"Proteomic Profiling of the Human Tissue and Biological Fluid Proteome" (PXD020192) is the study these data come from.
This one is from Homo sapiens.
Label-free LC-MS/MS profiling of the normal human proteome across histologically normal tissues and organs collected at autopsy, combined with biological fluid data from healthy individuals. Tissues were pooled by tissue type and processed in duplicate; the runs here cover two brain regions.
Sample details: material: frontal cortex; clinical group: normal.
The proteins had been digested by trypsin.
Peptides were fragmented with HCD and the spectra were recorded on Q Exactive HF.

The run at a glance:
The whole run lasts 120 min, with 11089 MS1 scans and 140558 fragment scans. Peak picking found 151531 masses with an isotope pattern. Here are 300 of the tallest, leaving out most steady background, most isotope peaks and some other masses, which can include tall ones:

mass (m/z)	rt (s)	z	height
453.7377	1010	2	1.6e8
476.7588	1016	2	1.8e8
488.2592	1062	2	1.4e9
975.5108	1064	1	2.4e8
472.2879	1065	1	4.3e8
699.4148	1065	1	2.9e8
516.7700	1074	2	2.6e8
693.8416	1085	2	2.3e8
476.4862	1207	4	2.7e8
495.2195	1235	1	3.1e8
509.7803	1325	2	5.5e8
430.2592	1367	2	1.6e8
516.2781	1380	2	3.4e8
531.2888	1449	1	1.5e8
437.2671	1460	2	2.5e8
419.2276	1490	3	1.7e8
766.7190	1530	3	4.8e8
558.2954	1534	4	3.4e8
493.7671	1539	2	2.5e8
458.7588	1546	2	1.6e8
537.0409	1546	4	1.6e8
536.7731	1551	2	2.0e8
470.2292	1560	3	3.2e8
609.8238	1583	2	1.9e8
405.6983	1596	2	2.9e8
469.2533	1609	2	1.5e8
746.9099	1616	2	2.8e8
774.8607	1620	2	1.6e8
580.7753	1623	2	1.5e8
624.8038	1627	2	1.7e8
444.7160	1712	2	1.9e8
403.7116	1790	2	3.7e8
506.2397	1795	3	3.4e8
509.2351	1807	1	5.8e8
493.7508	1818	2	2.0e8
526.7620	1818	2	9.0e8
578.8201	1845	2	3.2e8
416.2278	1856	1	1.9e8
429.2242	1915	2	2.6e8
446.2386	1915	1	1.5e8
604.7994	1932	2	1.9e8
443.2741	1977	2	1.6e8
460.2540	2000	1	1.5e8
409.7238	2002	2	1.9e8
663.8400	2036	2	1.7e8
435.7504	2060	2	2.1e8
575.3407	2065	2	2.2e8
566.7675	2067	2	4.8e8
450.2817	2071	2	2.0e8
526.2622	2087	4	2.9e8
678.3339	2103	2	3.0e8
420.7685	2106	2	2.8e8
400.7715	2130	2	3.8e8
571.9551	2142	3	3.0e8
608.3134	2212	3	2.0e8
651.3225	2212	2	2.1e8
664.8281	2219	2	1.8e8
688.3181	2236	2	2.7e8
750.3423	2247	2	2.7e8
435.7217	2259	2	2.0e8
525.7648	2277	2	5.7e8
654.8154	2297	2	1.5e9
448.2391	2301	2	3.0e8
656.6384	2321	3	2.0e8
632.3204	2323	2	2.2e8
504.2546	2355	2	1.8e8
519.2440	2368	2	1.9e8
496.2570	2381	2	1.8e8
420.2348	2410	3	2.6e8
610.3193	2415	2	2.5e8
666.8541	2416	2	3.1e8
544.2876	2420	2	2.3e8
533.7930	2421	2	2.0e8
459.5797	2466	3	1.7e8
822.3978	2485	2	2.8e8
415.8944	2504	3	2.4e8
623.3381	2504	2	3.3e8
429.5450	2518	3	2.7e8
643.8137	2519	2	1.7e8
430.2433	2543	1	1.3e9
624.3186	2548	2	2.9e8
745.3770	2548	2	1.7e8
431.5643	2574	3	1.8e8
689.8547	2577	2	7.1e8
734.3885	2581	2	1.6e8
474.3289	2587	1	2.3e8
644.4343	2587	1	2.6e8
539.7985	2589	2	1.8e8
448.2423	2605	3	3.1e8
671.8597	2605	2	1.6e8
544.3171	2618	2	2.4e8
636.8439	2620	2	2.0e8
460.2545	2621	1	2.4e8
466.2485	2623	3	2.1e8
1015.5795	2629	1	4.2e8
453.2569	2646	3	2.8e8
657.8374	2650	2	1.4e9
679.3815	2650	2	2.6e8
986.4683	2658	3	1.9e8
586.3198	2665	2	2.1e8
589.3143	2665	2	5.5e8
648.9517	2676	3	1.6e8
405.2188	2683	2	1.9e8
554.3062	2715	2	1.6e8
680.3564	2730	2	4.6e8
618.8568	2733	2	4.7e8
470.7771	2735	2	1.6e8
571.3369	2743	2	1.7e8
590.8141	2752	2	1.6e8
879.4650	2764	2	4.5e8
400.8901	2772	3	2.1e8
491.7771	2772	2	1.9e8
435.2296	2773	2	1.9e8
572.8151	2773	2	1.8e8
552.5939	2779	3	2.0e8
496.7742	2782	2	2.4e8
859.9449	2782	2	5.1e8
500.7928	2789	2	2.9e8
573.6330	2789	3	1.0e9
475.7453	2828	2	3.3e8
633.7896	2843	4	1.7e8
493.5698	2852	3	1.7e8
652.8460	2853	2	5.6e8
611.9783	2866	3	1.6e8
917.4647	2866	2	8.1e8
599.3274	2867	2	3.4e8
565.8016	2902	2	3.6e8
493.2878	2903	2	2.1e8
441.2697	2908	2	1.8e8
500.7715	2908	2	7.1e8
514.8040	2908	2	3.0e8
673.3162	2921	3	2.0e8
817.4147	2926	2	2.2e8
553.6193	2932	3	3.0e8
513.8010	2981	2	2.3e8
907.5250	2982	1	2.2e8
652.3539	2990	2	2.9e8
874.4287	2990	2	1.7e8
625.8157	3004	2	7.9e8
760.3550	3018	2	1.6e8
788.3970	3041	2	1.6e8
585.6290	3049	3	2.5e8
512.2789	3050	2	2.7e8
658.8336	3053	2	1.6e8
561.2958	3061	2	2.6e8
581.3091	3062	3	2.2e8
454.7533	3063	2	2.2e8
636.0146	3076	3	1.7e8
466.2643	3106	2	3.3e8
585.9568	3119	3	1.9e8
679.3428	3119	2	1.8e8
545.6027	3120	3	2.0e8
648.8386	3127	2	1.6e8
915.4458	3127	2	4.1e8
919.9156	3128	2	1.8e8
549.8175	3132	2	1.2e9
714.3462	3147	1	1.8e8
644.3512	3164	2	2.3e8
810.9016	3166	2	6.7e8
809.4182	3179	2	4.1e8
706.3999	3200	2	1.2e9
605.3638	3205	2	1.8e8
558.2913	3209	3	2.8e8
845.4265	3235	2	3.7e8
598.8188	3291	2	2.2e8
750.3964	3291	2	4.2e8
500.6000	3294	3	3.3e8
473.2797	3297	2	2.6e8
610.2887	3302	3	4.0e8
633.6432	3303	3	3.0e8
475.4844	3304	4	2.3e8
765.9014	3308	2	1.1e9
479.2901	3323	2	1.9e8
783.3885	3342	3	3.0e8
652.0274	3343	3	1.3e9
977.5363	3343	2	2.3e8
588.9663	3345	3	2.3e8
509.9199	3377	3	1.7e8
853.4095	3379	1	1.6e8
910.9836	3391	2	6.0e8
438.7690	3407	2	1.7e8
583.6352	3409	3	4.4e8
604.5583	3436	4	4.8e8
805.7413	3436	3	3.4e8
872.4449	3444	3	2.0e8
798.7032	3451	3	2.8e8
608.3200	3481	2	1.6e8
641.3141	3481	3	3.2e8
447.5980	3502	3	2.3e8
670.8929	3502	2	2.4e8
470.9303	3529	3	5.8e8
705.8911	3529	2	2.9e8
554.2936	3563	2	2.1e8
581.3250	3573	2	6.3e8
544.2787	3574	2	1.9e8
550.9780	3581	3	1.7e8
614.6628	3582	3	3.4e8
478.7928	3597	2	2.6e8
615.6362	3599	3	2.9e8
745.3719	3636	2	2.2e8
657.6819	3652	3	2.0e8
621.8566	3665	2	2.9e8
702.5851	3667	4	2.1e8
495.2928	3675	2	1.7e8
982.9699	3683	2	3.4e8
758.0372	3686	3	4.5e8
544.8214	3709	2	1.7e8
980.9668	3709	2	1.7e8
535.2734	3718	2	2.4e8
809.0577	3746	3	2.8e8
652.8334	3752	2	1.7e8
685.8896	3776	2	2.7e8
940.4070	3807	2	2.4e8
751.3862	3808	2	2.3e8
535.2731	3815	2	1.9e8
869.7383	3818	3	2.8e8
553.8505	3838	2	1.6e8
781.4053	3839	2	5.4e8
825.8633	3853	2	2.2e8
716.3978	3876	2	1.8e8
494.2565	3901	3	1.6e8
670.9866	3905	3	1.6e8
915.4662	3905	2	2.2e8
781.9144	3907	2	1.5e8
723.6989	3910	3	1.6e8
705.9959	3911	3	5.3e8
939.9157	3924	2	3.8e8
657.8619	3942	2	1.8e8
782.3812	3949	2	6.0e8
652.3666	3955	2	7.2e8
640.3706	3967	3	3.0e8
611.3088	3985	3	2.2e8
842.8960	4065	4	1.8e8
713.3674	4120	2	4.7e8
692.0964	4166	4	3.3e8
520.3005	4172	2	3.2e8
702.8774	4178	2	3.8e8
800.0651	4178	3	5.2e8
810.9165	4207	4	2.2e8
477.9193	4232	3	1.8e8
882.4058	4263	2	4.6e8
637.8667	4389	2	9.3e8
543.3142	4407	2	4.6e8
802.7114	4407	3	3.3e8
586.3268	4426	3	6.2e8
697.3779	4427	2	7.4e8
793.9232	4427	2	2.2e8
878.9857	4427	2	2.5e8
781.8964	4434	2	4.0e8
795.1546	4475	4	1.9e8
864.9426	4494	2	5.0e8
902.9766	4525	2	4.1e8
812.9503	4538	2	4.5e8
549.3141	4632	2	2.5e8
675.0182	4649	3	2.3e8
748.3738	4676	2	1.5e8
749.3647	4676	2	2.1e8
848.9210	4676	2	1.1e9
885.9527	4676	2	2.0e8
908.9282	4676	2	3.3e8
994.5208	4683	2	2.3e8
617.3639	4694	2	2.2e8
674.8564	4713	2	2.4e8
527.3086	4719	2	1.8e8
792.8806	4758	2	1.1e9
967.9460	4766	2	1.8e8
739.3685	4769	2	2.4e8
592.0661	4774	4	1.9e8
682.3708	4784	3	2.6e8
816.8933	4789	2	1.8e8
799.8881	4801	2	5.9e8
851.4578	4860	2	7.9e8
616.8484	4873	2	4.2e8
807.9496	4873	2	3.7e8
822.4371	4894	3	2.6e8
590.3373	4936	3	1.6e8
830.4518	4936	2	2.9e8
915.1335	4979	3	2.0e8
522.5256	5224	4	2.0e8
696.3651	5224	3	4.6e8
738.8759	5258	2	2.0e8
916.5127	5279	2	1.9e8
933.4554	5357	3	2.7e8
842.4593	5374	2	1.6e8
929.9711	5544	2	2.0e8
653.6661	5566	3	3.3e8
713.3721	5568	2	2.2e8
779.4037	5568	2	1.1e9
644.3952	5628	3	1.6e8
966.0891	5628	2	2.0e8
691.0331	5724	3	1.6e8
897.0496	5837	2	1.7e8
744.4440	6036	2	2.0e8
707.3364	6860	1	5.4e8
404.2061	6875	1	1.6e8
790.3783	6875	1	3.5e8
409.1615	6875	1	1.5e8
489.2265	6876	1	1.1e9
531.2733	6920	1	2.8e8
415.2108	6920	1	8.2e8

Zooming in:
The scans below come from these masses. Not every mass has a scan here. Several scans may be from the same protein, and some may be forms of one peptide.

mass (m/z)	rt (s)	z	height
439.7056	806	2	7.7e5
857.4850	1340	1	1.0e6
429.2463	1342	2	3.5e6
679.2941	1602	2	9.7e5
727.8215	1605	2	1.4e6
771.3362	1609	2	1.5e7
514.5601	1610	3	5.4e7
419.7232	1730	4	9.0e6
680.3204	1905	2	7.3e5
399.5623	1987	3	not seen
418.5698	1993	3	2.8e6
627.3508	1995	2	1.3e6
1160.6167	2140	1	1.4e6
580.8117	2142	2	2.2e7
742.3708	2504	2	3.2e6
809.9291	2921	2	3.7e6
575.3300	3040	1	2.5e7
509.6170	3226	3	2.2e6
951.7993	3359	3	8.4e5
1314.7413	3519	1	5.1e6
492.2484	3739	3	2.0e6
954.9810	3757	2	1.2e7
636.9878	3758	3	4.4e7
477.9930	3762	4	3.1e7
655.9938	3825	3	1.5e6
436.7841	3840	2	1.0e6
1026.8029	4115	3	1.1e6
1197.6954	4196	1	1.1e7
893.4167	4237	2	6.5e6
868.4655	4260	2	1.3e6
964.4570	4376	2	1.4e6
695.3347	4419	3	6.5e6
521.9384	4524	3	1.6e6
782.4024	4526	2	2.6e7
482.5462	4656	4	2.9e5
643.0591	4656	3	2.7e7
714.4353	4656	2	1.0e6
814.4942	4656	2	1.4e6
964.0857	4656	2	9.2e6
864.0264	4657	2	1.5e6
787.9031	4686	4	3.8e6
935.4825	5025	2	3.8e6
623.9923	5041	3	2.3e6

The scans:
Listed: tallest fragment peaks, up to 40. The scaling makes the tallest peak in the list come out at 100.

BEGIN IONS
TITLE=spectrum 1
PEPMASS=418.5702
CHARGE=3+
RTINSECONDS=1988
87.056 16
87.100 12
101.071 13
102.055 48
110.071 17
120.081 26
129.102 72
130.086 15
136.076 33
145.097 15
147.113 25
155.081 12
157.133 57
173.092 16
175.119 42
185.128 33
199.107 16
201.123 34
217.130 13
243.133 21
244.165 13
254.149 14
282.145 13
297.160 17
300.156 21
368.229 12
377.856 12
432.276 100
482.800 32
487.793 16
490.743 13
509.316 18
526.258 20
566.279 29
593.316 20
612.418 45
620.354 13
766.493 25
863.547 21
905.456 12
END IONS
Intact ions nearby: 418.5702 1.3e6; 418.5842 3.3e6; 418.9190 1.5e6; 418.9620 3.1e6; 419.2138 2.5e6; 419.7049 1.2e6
Match: [Carbamidomethyl]-GGQDNIPVLKR (0.30); something unlisted (0.70)
Peak identities:
| m/z | ion |
|---|---|
| 612.418 | y5 |
| 175.119 | y1 |
| 87.056 | a1 |
| 101.071 | immonium Q |

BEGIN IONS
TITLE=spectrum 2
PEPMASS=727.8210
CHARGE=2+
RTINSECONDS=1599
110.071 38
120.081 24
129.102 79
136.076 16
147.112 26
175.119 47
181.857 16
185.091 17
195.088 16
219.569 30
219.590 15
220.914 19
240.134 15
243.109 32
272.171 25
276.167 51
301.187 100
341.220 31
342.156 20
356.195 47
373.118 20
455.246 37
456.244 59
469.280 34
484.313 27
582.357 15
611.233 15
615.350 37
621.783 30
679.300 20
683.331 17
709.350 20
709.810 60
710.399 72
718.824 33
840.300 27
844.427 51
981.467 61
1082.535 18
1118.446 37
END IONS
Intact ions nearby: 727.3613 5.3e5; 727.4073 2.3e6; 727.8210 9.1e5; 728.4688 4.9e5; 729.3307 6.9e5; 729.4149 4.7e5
Match: PDC[Carbamidomethyl]THDNPLETR (0.99)
Peak identities:
| m/z | ion |
|---|---|
| 981.467 | y8 |
| 844.427 | y7 |
| 276.167 | y2 |
| 356.195 | y6-H2O++ |
| 175.119 | y1 |
| 110.071 | immonium H |
| 615.350 | y5 |
| 718.824 | precursor-H2O++ |
| 621.783 | y10++ |
| 840.300 | b7 |
| 373.118 | b3 |
| 679.300 | y11++ |
| 1082.535 | y9 |
| 185.091 | a2 |
| 611.233 | b5 |

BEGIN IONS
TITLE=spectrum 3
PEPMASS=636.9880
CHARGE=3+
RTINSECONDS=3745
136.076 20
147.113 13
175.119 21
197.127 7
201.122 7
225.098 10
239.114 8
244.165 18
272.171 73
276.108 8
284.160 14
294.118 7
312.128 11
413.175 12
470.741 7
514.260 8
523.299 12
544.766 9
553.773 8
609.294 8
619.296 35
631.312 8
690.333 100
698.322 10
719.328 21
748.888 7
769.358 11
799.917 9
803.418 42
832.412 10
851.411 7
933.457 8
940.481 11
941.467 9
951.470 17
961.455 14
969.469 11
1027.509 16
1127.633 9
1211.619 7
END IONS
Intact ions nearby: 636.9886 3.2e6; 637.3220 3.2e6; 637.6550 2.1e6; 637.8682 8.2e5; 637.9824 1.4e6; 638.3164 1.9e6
Match: SSHTWVALSHIAGLC[Carbamidomethyl]NR (0.99)
Peak identities:
| m/z | ion |
|---|---|
| 690.333 | y6 |
| 803.418 | y7 |
| 619.296 | y5 |
| 175.119 | y1 |
| 951.470 | b9-H2O |
| 1027.509 | y9 |
| 413.175 | b4 |
| 312.128 | b3 |
| 940.481 | y8 |
| 769.358 | b7 |
| 969.469 | b9 |
| 698.322 | b6 |
| 225.098 | y3++ |
| 544.766 | b10-H2O++ |
| 553.773 | b10++ |
| 239.114 | int. HT |
| 631.312 | precursor-NH3+++ |
| 514.260 | y9++ |
| 1211.619 | y11 |
| 294.118 | b3-H2O |
| 470.741 | y8++ |
| 748.888 | y13++ |
| 201.122 | int. LS |

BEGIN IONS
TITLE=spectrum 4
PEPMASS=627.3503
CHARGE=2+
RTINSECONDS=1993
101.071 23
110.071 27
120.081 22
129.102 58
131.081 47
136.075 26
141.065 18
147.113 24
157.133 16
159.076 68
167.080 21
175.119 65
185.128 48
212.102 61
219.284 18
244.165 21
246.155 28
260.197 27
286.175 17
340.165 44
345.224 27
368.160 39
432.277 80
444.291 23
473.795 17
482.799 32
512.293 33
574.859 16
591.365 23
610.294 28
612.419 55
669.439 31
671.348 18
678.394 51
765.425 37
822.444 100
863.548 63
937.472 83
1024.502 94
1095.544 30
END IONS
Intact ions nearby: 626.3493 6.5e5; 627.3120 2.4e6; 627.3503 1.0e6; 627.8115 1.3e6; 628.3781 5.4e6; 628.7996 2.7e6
Match: ASAQVVM[Oxidation]PPIPK (0.15); [Carbamidomethyl]-GGQDNIPVLKR (0.15); GGQD[Carbamidomethyl]NIPVLKR (0.05); something unlisted (0.65)
Peak identities under the best match:
| m/z | ion |
|---|---|
| 159.076 | b2 |
| 212.102 | b3-H2O |
| 129.102 | y1-H2O |
| 131.081 | a2 |
| 340.165 | b4-H2O |
| 147.113 | y1 |
| 101.071 | immonium Q |
| 244.165 | y2 |
| 141.065 | b2-H2O |

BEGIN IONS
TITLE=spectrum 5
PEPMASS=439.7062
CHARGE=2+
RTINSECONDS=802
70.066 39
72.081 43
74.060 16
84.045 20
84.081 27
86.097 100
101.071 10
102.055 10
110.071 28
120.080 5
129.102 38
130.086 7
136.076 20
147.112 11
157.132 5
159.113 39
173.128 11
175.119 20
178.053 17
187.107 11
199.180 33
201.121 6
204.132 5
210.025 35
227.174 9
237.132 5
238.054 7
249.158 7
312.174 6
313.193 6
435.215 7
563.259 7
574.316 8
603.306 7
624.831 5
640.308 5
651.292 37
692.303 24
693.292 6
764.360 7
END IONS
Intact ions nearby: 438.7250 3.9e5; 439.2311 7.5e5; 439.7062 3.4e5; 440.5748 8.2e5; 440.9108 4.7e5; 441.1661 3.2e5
Match: SVEEVC[Carbamidomethyl]R (0.40); something unlisted (0.60)
Peak identities:
| m/z | ion |
|---|---|
| 72.081 | immonium V |
| 159.113 | a2 |
| 692.303 | y5 |
| 175.119 | y1 |
| 84.045 | immonium E-H2O |
| 187.107 | b2 |
| 102.055 | immonium E |
| 563.259 | y4 |

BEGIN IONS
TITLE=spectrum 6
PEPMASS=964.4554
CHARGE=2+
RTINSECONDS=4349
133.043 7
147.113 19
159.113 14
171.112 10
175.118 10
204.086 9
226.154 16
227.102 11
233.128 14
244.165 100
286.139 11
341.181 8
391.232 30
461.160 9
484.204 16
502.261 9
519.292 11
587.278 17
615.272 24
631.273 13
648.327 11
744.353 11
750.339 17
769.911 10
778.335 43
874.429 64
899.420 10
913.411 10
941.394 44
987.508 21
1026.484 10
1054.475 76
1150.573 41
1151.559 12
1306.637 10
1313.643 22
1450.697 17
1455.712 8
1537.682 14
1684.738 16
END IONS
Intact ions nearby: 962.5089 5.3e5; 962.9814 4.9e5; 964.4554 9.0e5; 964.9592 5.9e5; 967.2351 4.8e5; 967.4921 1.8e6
Match: LGFC[Carbamidomethyl]HYYLPEEQFPK (0.99)
Peak identities:
| m/z | ion |
|---|---|
| 244.165 | y2 |
| 1054.475 | b8 |
| 874.429 | y7 |
| 941.394 | b7 |
| 778.335 | b6 |
| 1150.573 | y9 |
| 391.232 | y3 |
| 615.272 | b5 |
| 1313.643 | y10 |
| 987.508 | y8 |
| 147.113 | y1 |
| 587.278 | a5 |
| 750.339 | a6 |
| 1450.697 | y11 |
| 484.204 | int. PEEQ |
| 1684.738 | b13 |
| 226.154 | y2-H2O |
| 1537.682 | b12 |
| 631.273 | int. PEEQF |
| 648.327 | y5 |
| 519.292 | y4 |
| 227.102 | int. PE |
| 171.112 | b2 |
| 1026.484 | a8 |
| 461.160 | int. C[Carbamidomethyl]HY |
| 502.261 | y4-NH3 |
| 133.043 | immonium C(cam) |

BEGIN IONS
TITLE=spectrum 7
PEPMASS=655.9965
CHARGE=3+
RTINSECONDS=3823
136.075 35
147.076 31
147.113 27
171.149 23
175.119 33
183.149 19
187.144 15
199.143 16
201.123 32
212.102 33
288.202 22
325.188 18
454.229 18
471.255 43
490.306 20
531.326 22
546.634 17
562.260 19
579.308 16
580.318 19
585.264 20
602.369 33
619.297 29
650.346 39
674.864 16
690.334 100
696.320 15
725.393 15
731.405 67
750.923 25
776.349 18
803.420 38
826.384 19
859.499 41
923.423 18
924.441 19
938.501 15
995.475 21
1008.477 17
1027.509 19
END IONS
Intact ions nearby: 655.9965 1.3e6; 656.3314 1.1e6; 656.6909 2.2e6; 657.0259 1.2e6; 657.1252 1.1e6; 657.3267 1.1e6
Match: SSH[Carbamidomethyl]TWVALSHIAGLC[Carbamidomethyl]NR (0.25); [Carbamidomethyl]-SSHTWVALSHIAGLC[Carbamidomethyl]NR (0.15); something unlisted (0.60)
Peak identities under the best match:
| m/z | ion |
|---|---|
| 690.334 | y6 |
| 803.420 | y7 |
| 175.119 | y1 |
| 147.076 | a2 |
| 619.297 | y5 |
| 826.384 | b7 |
| 1027.509 | y9 |

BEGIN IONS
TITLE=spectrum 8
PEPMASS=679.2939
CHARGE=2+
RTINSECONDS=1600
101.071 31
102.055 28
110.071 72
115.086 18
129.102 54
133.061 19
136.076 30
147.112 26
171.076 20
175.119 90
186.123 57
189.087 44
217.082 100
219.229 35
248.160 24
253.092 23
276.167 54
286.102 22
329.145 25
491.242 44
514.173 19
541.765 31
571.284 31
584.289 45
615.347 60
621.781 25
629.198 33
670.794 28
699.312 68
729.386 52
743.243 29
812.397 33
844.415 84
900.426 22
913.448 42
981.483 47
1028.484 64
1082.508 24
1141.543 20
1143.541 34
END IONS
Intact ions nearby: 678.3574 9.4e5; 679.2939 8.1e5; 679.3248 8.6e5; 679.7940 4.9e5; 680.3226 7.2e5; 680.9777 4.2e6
Against scan 2, the neutral mass is about 97.05 Da lighter. Recurring here: scan 2's y1, y2, y5, y7, y8 and y10++. Shifted by that mass: scan 2's b5 to 514.173 (b4 here), b7 to 743.243 (b6 here).
Match: DC[Carbamidomethyl]THDNPLETR (0.99)
Peak identities:
| m/z | ion |
|---|---|
| 175.119 | y1 |
| 844.415 | y7 |
| 110.071 | immonium H |
| 615.347 | y5 |
| 276.167 | y2 |
| 729.386 | y6 |
| 981.483 | y8 |
| 491.242 | y8++ |
| 629.198 | b5 |
| 541.765 | y9++ |
| 743.243 | b6 |
| 102.055 | immonium E |
| 621.781 | y10++ |
| 253.092 | int. HD |
| 514.173 | b4 |

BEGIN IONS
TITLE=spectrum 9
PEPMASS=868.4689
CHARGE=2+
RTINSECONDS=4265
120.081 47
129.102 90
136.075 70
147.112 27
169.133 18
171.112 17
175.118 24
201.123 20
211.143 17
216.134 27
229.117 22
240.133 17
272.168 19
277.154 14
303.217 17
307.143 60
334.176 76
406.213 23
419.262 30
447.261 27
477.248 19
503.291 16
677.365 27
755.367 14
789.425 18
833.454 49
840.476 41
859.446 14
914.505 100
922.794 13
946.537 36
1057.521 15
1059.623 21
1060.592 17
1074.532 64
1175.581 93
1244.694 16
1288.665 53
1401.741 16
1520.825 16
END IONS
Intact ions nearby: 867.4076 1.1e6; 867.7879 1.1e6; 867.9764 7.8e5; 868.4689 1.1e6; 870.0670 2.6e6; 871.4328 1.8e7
Match: SKFGANAILGVSLAVC[Carbamidomethyl]K with an M+1 precursor (0.65); SKFGAN[Deamidated]AILGVSLAVC[Carbamidomethyl]K (0.15); something unlisted (0.20)
Peak identities under the best match:
| m/z | ion |
|---|---|
| 129.102 | y1-H2O |
| 307.143 | y2 |
| 833.454 | y8 |
| 120.081 | immonium F |
| 946.537 | y9 |
| 147.112 | y1 |
| 216.134 | b2 |
| 677.365 | y6 |
| 406.213 | y3 |
| 1059.623 | y10 |
| 477.248 | y4 |
| 789.425 | b8 |
| 1244.694 | y12 |
Probably co-isolated: LGYILTC[Carbamidomethyl]PSNLGTGLR (2+), giving b2 171.112, y1 175.118, b3 334.176, b4 447.261, y5 503.291, y9 914.505, y10 1074.532, y11 1175.581, y12 1288.665, y13 1401.741

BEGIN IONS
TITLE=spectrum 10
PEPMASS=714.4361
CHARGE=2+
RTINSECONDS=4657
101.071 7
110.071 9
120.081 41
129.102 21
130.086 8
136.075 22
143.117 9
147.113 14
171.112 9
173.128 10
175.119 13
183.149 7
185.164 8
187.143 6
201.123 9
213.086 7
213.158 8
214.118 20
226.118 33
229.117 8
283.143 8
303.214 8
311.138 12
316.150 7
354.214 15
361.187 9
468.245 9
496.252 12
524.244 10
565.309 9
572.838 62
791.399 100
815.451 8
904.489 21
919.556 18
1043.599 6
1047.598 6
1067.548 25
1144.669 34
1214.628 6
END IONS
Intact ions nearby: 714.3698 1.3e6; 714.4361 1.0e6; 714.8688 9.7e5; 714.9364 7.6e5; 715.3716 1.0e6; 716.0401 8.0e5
Match: LGIPQKPIITGYK (0.85); something unlisted (0.15)
Peak identities:
| m/z | ion |
|---|---|
| 572.838 | y10++ |
| 1144.669 | y10 |
| 136.075 | immonium Y |
| 129.102 | y1-H2O |
| 919.556 | y8 |
| 354.214 | int. PQK |
| 147.113 | y1 |
| 143.117 | a2 |
| 171.112 | b2 |
| 468.245 | y4 |
| 130.086 | y1-NH3 |
| 101.071 | immonium Q |

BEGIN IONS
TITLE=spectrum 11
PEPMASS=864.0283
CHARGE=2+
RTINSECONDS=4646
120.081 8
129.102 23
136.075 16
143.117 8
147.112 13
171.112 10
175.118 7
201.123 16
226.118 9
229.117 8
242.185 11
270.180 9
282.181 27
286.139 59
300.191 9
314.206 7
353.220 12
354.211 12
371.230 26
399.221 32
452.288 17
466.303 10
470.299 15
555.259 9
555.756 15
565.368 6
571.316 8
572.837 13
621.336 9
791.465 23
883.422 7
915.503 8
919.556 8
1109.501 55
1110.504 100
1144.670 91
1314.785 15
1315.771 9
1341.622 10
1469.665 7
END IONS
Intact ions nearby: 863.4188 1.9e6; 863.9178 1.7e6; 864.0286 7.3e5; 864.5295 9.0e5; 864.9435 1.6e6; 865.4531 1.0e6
Relative to scan 10, the neutral mass is about 299.18 Da heavier. The two peak together, so the shorter may have broken off the longer in the ion source. Shared peaks include that scan's y1, y8, y10 and y10++. Moved by the same mass: that scan's b2 to 470.299 (b5 here).
Match: VTVLGIPQKPIITGYK (0.99)
Peak identities:
| m/z | ion |
|---|---|
| 1144.670 | y10 |
| 282.181 | b3-H2O |
| 371.230 | int. TVLG |
| 791.465 | y7 |
| 129.102 | y1-H2O |
| 452.288 | b5-H2O |
| 201.123 | b2 |
| 136.075 | immonium Y |
| 470.299 | b5 |
| 1314.785 | y12 |
| 147.112 | y1 |
| 572.837 | y10++ |
| 354.211 | int. PQK |
| 300.191 | b3 |
| 270.180 | int. VLG |
| 919.556 | y8 |
| 314.206 | int. TVL |
| 565.368 | b6-H2O |

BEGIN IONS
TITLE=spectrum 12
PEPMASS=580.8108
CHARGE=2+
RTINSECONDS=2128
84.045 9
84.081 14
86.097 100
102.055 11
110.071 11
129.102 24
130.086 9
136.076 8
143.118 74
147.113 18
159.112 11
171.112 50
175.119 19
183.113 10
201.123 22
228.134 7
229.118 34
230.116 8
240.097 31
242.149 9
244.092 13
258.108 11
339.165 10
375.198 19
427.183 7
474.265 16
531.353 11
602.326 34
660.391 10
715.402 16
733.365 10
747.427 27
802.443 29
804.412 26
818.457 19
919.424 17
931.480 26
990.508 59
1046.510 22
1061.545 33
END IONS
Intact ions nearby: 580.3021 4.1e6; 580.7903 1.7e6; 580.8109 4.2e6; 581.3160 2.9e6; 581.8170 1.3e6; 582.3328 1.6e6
Match: VAGDASESALLK (0.99)
Peak identities:
| m/z | ion |
|---|---|
| 86.097 | immonium L/I |
| 143.118 | a2 |
| 990.508 | y10 |
| 171.112 | b2 |
| 1061.545 | y11 |
| 747.427 | y7 |
| 129.102 | y1-H2O |
| 818.457 | y8 |
| 147.113 | y1 |
| 84.081 | immonium K-NH3 |
| 244.092 | int. AGD |
| 102.055 | immonium E |
| 531.353 | y5 |
| 660.391 | y6 |
| 84.045 | immonium E-H2O |
| 130.086 | y1-NH3 |
| 228.134 | b3 |

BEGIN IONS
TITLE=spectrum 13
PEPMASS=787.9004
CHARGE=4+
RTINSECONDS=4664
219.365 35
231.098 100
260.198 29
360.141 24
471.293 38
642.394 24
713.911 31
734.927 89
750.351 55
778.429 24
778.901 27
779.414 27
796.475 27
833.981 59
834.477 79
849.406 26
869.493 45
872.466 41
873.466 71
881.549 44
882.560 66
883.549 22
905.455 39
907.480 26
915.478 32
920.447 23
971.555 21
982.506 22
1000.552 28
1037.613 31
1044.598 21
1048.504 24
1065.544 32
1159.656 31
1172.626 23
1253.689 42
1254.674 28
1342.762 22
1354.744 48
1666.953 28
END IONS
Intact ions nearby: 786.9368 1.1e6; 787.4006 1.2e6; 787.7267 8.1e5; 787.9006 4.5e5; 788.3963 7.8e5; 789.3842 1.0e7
Match: YGKDATNVGDEGGFAPNILENK[Carbamidomethyl]EGLELLK (0.15); YGKDATNVGDEGGFAPNILENKE[Carbamidomethyl]GLELLK (0.05); YGKDATNVGDEGGFAPNILENKEGLE[Carbamidomethyl]LLK (0.05); YGKDATNVGDEGGFAPNILE[Carbamidomethyl]NKEGLELLK (0.05); something unlisted (0.70)
Peak identities under the best match:
| m/z | ion |
|---|---|
| 834.477 | y14++ 13C |
| 833.981 | y14++ |
| 750.351 | b7 |
| 869.493 | y15++ |
| 260.198 | y2 |
| 1666.953 | y14 |
| 849.406 | b8 |
| 1342.762 | y11 |
| 971.555 | y17++ |

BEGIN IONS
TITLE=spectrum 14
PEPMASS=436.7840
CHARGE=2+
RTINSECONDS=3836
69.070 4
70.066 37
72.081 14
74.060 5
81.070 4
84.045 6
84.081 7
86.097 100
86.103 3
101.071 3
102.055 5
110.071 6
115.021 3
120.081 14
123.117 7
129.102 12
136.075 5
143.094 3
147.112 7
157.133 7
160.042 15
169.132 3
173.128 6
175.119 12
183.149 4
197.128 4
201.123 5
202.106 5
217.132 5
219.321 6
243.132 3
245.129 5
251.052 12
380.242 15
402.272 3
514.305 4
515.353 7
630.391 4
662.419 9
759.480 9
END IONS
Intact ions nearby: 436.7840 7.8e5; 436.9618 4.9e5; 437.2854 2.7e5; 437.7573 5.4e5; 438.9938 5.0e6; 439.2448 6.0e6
Match: IPFIGVVK (0.99)
Peak identities:
| m/z | ion |
|---|---|
| 86.097 | immonium L/I |
| 70.066 | immonium P |
| 380.242 | y7++ |
| 72.081 | immonium V |
| 120.081 | immonium F |
| 129.102 | y1-H2O |
| 759.480 | y7 |
| 662.419 | y6 |
| 147.112 | y1 |
| 84.081 | immonium K-NH3 |
| 515.353 | y5 |
| 217.132 | int. PF-CO |
| 245.129 | int. PF |
| 514.305 | int. PFIGV |
| 183.149 | a2 |
| 402.272 | y4 |

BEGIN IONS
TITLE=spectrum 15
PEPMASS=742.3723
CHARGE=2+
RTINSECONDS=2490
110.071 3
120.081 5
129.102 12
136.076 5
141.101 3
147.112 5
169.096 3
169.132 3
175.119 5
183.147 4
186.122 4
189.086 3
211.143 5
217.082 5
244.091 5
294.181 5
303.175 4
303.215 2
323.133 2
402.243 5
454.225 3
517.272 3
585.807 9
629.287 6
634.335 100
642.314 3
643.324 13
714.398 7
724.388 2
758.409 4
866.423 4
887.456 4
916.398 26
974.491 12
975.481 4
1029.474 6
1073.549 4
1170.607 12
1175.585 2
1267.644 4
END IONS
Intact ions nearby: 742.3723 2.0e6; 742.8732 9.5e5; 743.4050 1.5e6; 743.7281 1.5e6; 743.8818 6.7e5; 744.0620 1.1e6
Match: SEPPVSEQLDVAGR (0.99)
Peak identities:
| m/z | ion |
|---|---|
| 634.335 | y12++ |
| 974.491 | y9 |
| 1170.607 | y11 |
| 585.807 | y11++ |
| 175.119 | y1 |
| 294.181 | int. PPV |
| 217.082 | b2 |
| 402.243 | y4 |
| 1267.644 | y12 |
| 758.409 | y7 |
| 887.456 | y8 |
| 1073.549 | y10 |
| 303.175 | y3 |
| 517.272 | y5 |
| 189.086 | a2 |

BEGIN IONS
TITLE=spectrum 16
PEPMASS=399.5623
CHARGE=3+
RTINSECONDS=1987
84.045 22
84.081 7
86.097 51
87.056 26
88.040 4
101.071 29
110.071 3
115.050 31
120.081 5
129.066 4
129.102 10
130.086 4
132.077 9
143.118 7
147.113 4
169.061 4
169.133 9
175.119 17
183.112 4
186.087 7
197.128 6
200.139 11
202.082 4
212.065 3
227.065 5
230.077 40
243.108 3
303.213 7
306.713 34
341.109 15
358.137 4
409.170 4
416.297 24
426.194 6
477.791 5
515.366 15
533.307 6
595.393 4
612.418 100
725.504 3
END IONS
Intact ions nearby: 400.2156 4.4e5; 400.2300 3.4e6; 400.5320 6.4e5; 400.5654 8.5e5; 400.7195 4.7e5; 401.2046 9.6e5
Match: GGQDNIPVLKR (0.99)
Peak identities:
| m/z | ion |
|---|---|
| 612.418 | y5 |
| 86.097 | immonium L/I |
| 230.077 | int. DN |
| 306.713 | y5++ |
| 115.050 | b2 |
| 101.071 | immonium Q |
| 87.056 | a2 |
| 416.297 | y3 |
| 84.045 | immonium Q-NH3 |
| 175.119 | y1 |
| 341.109 | b4-NH3 |
| 515.366 | y4 |
| 200.139 | y3-NH3++ |
| 169.133 | int. PV-CO |
| 303.213 | y2 |
| 84.081 | immonium K-NH3 |
| 186.087 | int. GQ |
| 533.307 | y9-NH3++ |
| 197.128 | int. PV |
| 477.791 | y8++ |
| 358.137 | b4 |
| 595.393 | y5-NH3 |
| 88.040 | immonium D |
| 202.082 | int. DN-CO |
| 725.504 | y6 |
| 243.108 | b3 |

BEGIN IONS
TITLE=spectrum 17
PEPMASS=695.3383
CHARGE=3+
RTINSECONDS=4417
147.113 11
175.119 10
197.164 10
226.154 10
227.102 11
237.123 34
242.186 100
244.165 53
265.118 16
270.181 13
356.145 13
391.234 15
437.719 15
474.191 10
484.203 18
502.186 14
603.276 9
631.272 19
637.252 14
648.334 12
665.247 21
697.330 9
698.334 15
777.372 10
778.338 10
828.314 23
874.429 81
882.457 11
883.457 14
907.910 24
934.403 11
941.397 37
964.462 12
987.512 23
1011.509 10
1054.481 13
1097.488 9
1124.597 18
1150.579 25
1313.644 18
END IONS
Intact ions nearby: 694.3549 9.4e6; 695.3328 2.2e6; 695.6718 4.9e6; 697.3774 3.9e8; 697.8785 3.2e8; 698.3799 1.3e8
Against scan 6, the neutral mass is about 156.10 Da heavier. Shared peaks include scan 6's y1, y2, y3, y5, y7, y8, y9 and y10. Moved by the same mass: scan 6's b7 to 1097.488 (b8 here).
Match: [Carbamidomethyl]-VLGFC[Carbamidomethyl]HYYLPEEQFPK (0.80); something unlisted (0.20)
Peak identities:
| m/z | ion |
|---|---|
| 242.186 | a2 |
| 874.429 | y7 |
| 244.165 | y2 |
| 1150.579 | y9 |
| 907.910 | y14++ |
| 987.512 | y8 |
| 631.272 | int. PEEQF |
| 1313.644 | y10 |
| 484.203 | int. PEEQ |
| 391.234 | y3 |
| 437.719 | y7++ |
| 502.186 | int. GFC[Carbamidomethyl]H |
| 270.181 | b2 |
| 356.145 | int. PEE |
| 648.334 | y5 |
| 964.462 | y15++ |
| 147.113 | y1 |
| 227.102 | int. PE |
| 777.372 | y6 |
| 226.154 | y2-H2O |
| 1097.488 | b8 |

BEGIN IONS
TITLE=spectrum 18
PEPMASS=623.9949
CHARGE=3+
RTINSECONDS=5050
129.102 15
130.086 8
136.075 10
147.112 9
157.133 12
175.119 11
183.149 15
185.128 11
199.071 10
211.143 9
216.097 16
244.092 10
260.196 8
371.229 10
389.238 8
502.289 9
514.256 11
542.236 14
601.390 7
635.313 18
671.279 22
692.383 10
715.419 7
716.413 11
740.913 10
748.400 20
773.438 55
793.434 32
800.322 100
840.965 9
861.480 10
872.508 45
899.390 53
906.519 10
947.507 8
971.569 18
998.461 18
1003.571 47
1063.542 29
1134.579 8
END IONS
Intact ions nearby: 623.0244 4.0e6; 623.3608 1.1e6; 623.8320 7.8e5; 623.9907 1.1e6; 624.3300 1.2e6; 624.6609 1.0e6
Match: M[Oxidation]QVNAE[Dehydrated]EVVVGDLVEIK (0.55); M[Oxidation]QVNAEE[Dehydrated]VVVGDLVEIK (0.15); something unlisted (0.30)
Peak identities under the best match:
| m/z | ion |
|---|---|
| 800.322 | b7 |
| 773.438 | y7 |
| 899.390 | b8 |
| 872.508 | y8 |
| 671.279 | b6 |
| 748.400 | y14++ |
| 971.569 | y9 |
| 998.461 | b9 |
| 129.102 | y1-H2O |
| 542.236 | b5-H2O |
| 716.413 | y6 |
| 371.229 | y3-H2O |
| 147.112 | y1 |
| 389.238 | y3 |
| 260.196 | y2 |
| 130.086 | y1-NH3 |
| 601.390 | y5 |

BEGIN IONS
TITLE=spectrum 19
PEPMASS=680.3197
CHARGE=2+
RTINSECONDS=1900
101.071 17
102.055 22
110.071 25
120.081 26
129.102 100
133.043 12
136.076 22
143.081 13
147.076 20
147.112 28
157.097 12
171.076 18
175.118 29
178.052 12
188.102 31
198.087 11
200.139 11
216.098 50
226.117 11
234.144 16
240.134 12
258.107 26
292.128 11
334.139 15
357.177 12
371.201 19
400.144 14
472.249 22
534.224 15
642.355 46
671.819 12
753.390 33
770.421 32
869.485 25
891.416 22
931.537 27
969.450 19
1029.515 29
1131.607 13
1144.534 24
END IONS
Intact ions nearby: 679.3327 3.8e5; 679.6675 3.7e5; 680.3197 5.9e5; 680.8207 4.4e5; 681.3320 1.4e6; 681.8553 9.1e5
Match: NTDC[Carbamidomethyl]VQGLTHSK (0.99)
Peak identities:
| m/z | ion |
|---|---|
| 129.102 | y1-H2O |
| 216.098 | b2 |
| 642.355 | y6 |
| 753.390 | y7-NH3 |
| 770.421 | y7 |
| 188.102 | a2 |
| 1029.515 | y9 |
| 147.112 | y1 |
| 869.485 | y8 |
| 110.071 | immonium H |
| 1144.534 | y10 |
| 472.249 | y4 |
| 371.201 | y3 |
| 101.071 | immonium Q |
| 234.144 | y2 |
| 671.819 | precursor-NH3++ |
| 133.043 | immonium C(cam) |
| 198.087 | b2-H2O |

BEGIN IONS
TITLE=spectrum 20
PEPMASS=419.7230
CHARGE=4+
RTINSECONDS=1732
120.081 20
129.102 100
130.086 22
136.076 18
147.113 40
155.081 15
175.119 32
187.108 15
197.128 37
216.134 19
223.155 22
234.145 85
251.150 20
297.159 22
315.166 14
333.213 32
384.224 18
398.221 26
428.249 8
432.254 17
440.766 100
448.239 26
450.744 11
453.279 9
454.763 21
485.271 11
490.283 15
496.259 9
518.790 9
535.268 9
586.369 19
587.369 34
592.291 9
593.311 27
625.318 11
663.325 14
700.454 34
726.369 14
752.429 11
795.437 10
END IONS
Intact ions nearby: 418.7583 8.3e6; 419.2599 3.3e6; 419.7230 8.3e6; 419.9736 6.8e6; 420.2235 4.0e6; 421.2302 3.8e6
Match: unknown

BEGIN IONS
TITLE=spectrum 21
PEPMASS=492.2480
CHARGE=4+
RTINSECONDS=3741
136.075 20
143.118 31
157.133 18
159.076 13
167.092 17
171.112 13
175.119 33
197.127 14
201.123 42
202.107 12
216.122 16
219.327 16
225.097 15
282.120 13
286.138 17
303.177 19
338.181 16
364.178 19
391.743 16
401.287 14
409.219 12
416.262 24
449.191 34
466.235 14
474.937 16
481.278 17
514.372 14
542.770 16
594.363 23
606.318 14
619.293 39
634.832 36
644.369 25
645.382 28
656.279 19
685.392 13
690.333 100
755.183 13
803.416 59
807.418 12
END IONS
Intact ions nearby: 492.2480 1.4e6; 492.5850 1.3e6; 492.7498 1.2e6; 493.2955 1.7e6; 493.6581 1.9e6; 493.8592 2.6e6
Match: [Carbamidomethyl]-SSHTWVALSHIAGLC[Carbamidomethyl]NR (0.25); SSH[Carbamidomethyl]TWVALSHIAGLC[Carbamidomethyl]NR (0.05); something unlisted (0.70)
Peak identities under the best match:
| m/z | ion |
|---|---|
| 690.333 | y6 |
| 803.416 | y7 |
| 619.293 | y5 |
| 449.191 | y3 |
| 175.119 | y1 |
| 656.279 | b5 |
| 338.181 | int. LSH |
| 225.097 | y3++ |
| 606.318 | y11++ |
| 409.219 | int. ALSH |

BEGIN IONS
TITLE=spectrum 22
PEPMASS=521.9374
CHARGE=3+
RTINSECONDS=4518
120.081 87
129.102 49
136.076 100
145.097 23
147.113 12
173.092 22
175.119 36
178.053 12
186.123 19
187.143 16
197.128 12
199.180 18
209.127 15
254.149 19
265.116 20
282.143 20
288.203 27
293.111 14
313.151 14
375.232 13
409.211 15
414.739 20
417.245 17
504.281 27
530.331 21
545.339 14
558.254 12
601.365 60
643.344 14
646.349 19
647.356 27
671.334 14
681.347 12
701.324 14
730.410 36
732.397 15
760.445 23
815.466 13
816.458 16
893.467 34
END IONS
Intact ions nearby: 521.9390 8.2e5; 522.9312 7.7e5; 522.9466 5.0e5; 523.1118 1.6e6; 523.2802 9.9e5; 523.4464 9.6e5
Match: PSGASTGIYEALELR (0.99)
Peak identities:
| m/z | ion |
|---|---|
| 136.076 | immonium Y |
| 601.365 | y5 |
| 175.119 | y1 |
| 730.410 | y6 |
| 893.467 | y7 |
| 288.203 | y2 |
| 530.331 | y4 |
| 265.116 | int. YE-CO |
| 417.245 | y3 |
| 209.127 | y3++ |
| 313.151 | b4 |
| 671.334 | b8 |
| 643.344 | a8 |
| 293.111 | int. YE |
| 558.254 | b7 |

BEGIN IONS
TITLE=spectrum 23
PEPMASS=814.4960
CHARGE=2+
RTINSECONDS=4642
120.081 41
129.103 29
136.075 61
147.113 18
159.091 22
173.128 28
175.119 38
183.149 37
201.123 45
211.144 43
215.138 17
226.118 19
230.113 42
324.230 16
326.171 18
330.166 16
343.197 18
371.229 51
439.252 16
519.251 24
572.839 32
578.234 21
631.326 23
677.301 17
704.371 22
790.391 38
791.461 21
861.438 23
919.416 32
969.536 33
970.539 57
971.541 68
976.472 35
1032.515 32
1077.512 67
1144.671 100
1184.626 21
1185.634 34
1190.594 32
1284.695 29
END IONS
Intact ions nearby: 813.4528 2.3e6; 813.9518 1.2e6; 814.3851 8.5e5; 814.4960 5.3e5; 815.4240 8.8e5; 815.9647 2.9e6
Relative to scan 11, the neutral mass is about 99.06 Da lighter. The two peak together, so the shorter may have broken off the longer in the ion source. Recurring here: that scan's y1, y7, y10 and y10++. Moved by the same mass: that scan's b3 to 201.123 (b2 here), b5 to 371.229 (b4 here).
Match: TVLGIPQKPIITGYK (0.70); something unlisted (0.30)
Peak identities:
| m/z | ion |
|---|---|
| 1144.671 | y10 |
| 136.075 | immonium Y |
| 371.229 | b4 |
| 201.123 | b2 |
| 572.839 | y10++ |
| 129.103 | y1-H2O |
| 173.128 | a2 |
| 791.461 | y7 |
| 147.113 | y1 |
| 324.230 | int. PII |

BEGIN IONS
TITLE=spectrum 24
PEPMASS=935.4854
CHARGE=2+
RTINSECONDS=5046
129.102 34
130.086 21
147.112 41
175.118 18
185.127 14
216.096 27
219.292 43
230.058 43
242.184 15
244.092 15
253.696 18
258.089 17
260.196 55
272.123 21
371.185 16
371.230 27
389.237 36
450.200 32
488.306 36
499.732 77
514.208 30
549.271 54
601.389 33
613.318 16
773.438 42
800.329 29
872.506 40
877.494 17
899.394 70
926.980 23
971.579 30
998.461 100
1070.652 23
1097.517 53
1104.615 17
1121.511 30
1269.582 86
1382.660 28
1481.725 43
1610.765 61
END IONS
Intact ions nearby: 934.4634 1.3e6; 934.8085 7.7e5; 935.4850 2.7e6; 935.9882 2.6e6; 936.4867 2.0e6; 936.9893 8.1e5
Match: M[Oxidation]QVNAE[Dehydrated]EVVVGDLVEIK (0.40); M[Oxidation]QVNAEE[Dehydrated]VVVGDLVEIK (0.40); something unlisted (0.20)
Peak identities under the best match:
| m/z | ion |
|---|---|
| 998.461 | b9 |
| 1269.582 | b12 |
| 899.394 | b8 |
| 1610.765 | b15 |
| 260.196 | y2 |
| 1097.517 | b10 |
| 1481.725 | b14 |
| 773.438 | y7 |
| 147.112 | y1 |
| 872.506 | y8 |
| 488.306 | y4 |
| 389.237 | y3 |
| 129.102 | y1-H2O |
| 601.389 | y5 |
| 971.579 | y9 |
| 800.329 | b7 |
| 1382.660 | b13 |
| 371.230 | y3-H2O |
| 926.980 | precursor-NH3++ |
| 1070.652 | y10 |
| 272.123 | int. VGD |
| 130.086 | y1-NH3 |
| 258.089 | b2-H2O |
| 242.184 | y2-H2O |

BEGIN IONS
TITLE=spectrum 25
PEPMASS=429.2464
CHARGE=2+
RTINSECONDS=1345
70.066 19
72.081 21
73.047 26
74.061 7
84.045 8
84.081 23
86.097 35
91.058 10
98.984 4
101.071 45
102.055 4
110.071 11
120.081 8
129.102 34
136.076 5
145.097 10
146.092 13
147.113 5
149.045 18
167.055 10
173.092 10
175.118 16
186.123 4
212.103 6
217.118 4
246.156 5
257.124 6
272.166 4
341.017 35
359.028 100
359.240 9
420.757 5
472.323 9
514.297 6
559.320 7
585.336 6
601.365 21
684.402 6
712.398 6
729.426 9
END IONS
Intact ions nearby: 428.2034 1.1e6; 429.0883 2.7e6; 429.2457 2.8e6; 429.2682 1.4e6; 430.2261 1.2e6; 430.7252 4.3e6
Match: [Carbamidomethyl]-AQEILAR (0.90)
Peak identities:
| m/z | ion |
|---|---|
| 101.071 | a1 |
| 86.097 | immonium L/I |
| 601.365 | y5 |
| 175.118 | y1 |
| 729.426 | y6 |
| 472.323 | y4 |
| 359.240 | y3 |
| 84.045 | immonium E-H2O |
| 257.124 | b2 |
| 712.398 | y6-NH3 |
| 246.156 | y2 |
| 102.055 | immonium E |

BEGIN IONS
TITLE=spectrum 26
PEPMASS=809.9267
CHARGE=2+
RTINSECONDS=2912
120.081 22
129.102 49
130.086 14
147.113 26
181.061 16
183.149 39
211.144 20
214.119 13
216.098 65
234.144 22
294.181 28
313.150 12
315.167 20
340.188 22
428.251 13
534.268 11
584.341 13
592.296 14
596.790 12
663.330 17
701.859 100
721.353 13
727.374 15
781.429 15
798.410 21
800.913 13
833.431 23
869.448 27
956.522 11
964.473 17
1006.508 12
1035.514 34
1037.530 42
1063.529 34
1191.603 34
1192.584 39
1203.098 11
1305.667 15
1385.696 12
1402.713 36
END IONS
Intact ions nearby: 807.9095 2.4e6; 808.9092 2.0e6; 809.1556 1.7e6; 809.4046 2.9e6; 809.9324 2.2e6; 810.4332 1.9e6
Match: KADIGVAMGIAGSDVSK (0.99)
Peak identities:
| m/z | ion |
|---|---|
| 216.098 | int. AGS |
| 129.102 | y1-H2O |
| 1035.514 | y11 |
| 1191.603 | y13 |
| 147.113 | y1 |
| 833.431 | y9 |
| 234.144 | y2 |
| 315.167 | b3 |
| 663.330 | y7 |
| 964.473 | y10 |
| 130.086 | y1-NH3 |
| 592.296 | y6 |
| 584.341 | b6 |
| 800.913 | precursor-H2O++ |
| 428.251 | b4 |
| 1385.696 | b15 |
| 956.522 | b10 |

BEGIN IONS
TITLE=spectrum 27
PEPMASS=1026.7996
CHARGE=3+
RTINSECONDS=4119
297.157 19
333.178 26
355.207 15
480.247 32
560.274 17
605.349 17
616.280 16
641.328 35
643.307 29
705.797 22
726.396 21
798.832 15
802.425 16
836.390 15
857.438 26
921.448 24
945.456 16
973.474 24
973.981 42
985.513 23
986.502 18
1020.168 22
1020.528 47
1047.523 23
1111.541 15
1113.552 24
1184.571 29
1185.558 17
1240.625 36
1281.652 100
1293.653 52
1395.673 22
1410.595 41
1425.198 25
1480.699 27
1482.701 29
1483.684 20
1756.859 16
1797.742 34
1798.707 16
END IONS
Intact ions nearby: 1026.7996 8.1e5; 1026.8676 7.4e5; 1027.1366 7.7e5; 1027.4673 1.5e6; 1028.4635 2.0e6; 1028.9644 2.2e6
Match: C[Carbamidomethyl]QVKDHEDSSLQ[Ammonia-loss]WSNPAQQTLYFGEK (0.20); C[Carbamidomethyl]Q[Ammonia-loss]VKDHEDSSLQWSNPAQQTLYFGEK (0.20); something unlisted (0.60)
Peak identities under the best match:
| m/z | ion |
|---|---|
| 1281.652 | y11 |
| 1410.595 | b12 |
| 641.328 | y11++ |
| 1797.742 | b15 |
| 480.247 | y4 |
| 1482.701 | y13 |
| 643.307 | y5 |
| 1184.571 | y10 |
| 857.438 | y7 |
| 333.178 | y3 |
| 1113.552 | y9 |
| 985.513 | y8 |
| 1395.673 | y12 |
| 705.797 | b12++ |
| 297.157 | int. PAQ |
| 798.832 | b13++ |

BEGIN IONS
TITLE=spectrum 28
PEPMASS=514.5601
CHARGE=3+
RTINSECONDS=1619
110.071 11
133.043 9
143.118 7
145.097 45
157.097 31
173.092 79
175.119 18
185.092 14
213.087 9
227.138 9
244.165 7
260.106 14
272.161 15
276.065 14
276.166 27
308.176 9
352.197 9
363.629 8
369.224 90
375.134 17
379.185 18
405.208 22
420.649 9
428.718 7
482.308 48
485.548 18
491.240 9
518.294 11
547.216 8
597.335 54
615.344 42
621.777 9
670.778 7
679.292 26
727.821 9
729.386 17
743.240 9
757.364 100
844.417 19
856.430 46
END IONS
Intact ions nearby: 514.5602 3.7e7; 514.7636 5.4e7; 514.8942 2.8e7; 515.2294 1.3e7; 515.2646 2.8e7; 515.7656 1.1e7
Against scan 2, this peptide measures about 87.03 Da heavier. Recurring here: scan 2's y1, y2, y5, y7, y10++ and y11++.
Match: SPDC[Carbamidomethyl]THDNPLETR (0.99)
Peak identities:
| m/z | ion |
|---|---|
| 597.335 | y5-H2O |
| 615.344 | y5 |
| 157.097 | a2 |
| 276.166 | y2 |
| 679.292 | y11++ |
| 405.208 | y3 |
| 844.417 | y7 |
| 175.119 | y1 |
| 485.548 | y12+++ |
| 729.386 | y6 |
| 185.092 | b2 |
| 518.294 | y4 |
| 110.071 | immonium H |
| 308.176 | y5++ |
| 621.777 | y10++ |
| 491.240 | y8++ |
| 133.043 | immonium C(cam) |
| 727.821 | y12++ |
| 670.778 | y11-NH3++ |
Probably co-isolated: TAVC[Carbamidomethyl]DIPPR (2+), giving b2 173.092, b3 272.161, y3 369.224, y4 482.308, b5 547.216, y6 757.364, y7 856.430

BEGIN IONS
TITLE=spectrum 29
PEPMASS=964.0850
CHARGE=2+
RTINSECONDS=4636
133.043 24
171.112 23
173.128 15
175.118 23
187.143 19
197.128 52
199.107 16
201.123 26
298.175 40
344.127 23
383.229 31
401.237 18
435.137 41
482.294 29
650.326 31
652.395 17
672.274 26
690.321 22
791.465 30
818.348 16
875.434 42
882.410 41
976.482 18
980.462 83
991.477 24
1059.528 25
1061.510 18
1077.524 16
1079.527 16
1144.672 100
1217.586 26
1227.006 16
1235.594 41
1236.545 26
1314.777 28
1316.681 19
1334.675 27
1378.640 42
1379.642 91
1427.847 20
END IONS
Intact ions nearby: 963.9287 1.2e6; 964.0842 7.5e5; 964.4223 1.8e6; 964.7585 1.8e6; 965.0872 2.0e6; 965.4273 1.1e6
Against scan 11, the neutral mass is about 200.11 Da heavier. The two peak together, so the shorter may have broken off the longer in the ion source. The peaks in common include that scan's y7, y10 and y12. Moved by the same mass: that scan's b2 to 401.237 (b4 here).
Match: SLVTVLGIPQKPIITGYK (0.90)
Peak identities:
| m/z | ion |
|---|---|
| 1144.672 | y10 |
| 383.229 | b4-H2O |
| 791.465 | y7 |
| 482.294 | b5-H2O |
| 1314.777 | y12 |
| 201.123 | b2 |
| 1427.847 | y13 |
| 401.237 | b4 |
| 652.395 | b7-H2O |
| 173.128 | a2 |
Probably co-isolated: HSSSC[Carbamidomethyl]LPLPEFVDNTQVPSYC[Carbamidomethyl]LNAR (3+), giving y1 175.118, b6 672.274, b8 882.410, y8 980.462, y9 1079.527

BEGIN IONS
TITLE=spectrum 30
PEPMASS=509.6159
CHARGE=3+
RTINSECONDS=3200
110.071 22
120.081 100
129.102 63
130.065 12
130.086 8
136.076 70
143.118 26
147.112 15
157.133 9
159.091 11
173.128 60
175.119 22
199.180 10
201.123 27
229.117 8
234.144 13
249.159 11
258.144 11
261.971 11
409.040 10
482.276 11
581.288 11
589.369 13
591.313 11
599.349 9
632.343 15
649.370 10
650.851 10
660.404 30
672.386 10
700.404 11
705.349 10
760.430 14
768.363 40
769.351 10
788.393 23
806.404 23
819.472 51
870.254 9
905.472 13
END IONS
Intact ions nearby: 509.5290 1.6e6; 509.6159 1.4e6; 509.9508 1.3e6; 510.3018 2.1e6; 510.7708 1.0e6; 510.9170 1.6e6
Match: REPVGNDVATILSR (0.90)
Peak identities:
| m/z | ion |
|---|---|
| 768.363 | b7 |
| 660.404 | y6 |
| 175.119 | y1 |
| 589.369 | y5 |
| 482.276 | b4 |

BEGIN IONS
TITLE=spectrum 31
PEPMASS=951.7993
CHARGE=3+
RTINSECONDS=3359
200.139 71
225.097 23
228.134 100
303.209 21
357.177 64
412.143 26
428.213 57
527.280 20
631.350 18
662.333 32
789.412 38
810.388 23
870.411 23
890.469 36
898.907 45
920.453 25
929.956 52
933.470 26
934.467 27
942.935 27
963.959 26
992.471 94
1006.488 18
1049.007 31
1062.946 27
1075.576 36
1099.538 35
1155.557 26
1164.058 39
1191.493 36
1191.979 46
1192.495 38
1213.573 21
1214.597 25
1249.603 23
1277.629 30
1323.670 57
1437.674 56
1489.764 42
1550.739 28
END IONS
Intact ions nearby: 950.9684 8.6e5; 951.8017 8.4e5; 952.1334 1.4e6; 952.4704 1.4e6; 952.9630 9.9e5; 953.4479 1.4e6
Match: NLEAVETLGSTSTIC[Carbamidomethyl]SDK[Carbamidomethyl]TGTLTQNR (0.85); something unlisted (0.15)
Peak identities:
| m/z | ion |
|---|---|
| 228.134 | b2 |
| 992.471 | y18++ |
| 200.139 | a2 |
| 357.177 | b3 |
| 428.213 | b4 |
| 1437.674 | y12 |
| 1164.058 | y21++ |
| 789.412 | y7 |
| 1075.576 | y9 |
| 890.469 | y8 |
| 1099.538 | y20++ |
| 1049.007 | y19++ |
| 1277.629 | y11 |
| 1550.739 | y13 |
| 1155.557 | y21-NH3++ |
| 963.959 | y17++ |
| 920.453 | y16++ |
| 1213.573 | y22++ |
| 527.280 | b5 |
| 631.350 | y5 |

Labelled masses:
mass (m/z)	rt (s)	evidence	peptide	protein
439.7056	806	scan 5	SVEEVC[Carbamidomethyl]R (only a guess)	ATP1A3, if the peptide is right
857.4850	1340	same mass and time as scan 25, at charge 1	[Carbamidomethyl]-AQEILAR	ATP1A3
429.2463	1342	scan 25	[Carbamidomethyl]-AQEILAR	ATP1A3
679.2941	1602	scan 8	DC[Carbamidomethyl]THDNPLETR	ATP1A3
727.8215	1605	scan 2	PDC[Carbamidomethyl]THDNPLETR	ATP1A3
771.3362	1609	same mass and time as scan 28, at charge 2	SPDC[Carbamidomethyl]THDNPLETR	ATP1A3
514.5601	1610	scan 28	SPDC[Carbamidomethyl]THDNPLETR	ATP1A3
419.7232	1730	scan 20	unknown	-
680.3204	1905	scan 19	NTDC[Carbamidomethyl]VQGLTHSK	ATP1A3
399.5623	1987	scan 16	GGQDNIPVLKR	ATP1A3
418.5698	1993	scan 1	[Carbamidomethyl]-GGQDNIPVLKR (only a guess)	ATP1A3, if the peptide is right
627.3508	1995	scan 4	ASAQVVM[Oxidation]PPIPK (only a guess)	-
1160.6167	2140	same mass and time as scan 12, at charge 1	VAGDASESALLK	ATP1A3 (or a close relative)
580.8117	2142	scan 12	VAGDASESALLK	ATP1A3 (or a close relative)
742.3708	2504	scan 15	SEPPVSEQLDVAGR	PACS1
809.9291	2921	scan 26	KADIGVAMGIAGSDVSK	ATP1A3 (or a close relative)
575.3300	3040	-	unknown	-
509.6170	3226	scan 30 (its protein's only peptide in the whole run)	REPVGNDVATILSR	WASF3 (rests on one peptide)
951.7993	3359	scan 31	NLEAVETLGSTSTIC[Carbamidomethyl]SDK[Carbamidomethyl]TGTLTQNR	ATP1A3 (or a close relative)
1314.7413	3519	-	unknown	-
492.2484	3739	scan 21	[Carbamidomethyl]-SSHTWVALSHIAGLC[Carbamidomethyl]NR (only a guess)	ATP1A3, if the peptide is right
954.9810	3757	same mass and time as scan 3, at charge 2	SSHTWVALSHIAGLC[Carbamidomethyl]NR	ATP1A3
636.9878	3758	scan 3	SSHTWVALSHIAGLC[Carbamidomethyl]NR	ATP1A3
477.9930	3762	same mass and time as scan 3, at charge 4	SSHTWVALSHIAGLC[Carbamidomethyl]NR	ATP1A3
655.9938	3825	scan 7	SSH[Carbamidomethyl]TWVALSHIAGLC[Carbamidomethyl]NR (only a guess)	ATP1A3, if the peptide is right
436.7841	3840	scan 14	IPFIGVVK	PACS1
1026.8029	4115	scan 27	C[Carbamidomethyl]QVKDHEDSSLQ[Ammonia-loss]WSNPAQQTLYFGEK (only a guess)	CADM3, if the peptide is right
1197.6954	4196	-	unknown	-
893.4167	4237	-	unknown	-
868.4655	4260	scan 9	SKFGANAILGVSLAVC[Carbamidomethyl]K with an M+1 precursor (uncertain)	ENO1 (or a close relative), if the peptide is right
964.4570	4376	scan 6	LGFC[Carbamidomethyl]HYYLPEEQFPK	ATP1A3
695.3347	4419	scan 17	[Carbamidomethyl]-VLGFC[Carbamidomethyl]HYYLPEEQFPK (uncertain)	ATP1A3, if the peptide is right
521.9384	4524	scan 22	PSGASTGIYEALELR	ENO1 (or a close relative)
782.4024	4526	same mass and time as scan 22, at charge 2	PSGASTGIYEALELR	ENO1 (or a close relative)
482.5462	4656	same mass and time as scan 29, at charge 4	SLVTVLGIPQKPIITGYK	CADM3
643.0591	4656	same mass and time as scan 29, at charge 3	SLVTVLGIPQKPIITGYK	CADM3
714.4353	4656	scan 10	LGIPQKPIITGYK	CADM3
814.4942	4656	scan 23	TVLGIPQKPIITGYK (uncertain)	CADM3, if the peptide is right
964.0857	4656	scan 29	SLVTVLGIPQKPIITGYK	CADM3
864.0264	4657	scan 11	VTVLGIPQKPIITGYK	CADM3
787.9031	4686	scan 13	YGKDATNVGDEGGFAPNILENK[Carbamidomethyl]EGLELLK (only a guess)	ENO1, if the peptide is right
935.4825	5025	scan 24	M[Oxidation]QVNAE[Dehydrated]EVVVGDLVEIK (only a guess)	ATP1A3, if the peptide is right
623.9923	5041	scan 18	M[Oxidation]QVNAE[Dehydrated]EVVVGDLVEIK (uncertain)	ATP1A3, if the peptide is right

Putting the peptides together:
- Scans 2, 3, 6, 8, 12, 16, 19, 25, 26, 28 and 31: 11 peptides of Sodium/potassium-transporting ATPase subunit alpha-3 (ATP1A3, P13637). These scans cover residues 46-64, 218-230, 350-375, 404-420, 425-435, 437-448, 543-557 and 717-733 of its 1013 residues. 3 of the peptides could also come from a close relative. Scans 1, 5, 7, 17, 18, 21 and 24 may belong here too.
- Scans 10, 11 and 29: 3 peptides of Cell adhesion molecule 3 (CADM3, Q8N126). These scans cover residues 122-139 of its 398 residues. Scans 23 and 27 may belong here too.
- Scans 14 and 15: 2 peptides of Phosphofurin acidic cluster sorting protein 1 (PACS1, Q6VY07). These scans cover residues 696-709 and 746-753 of its 963 residues.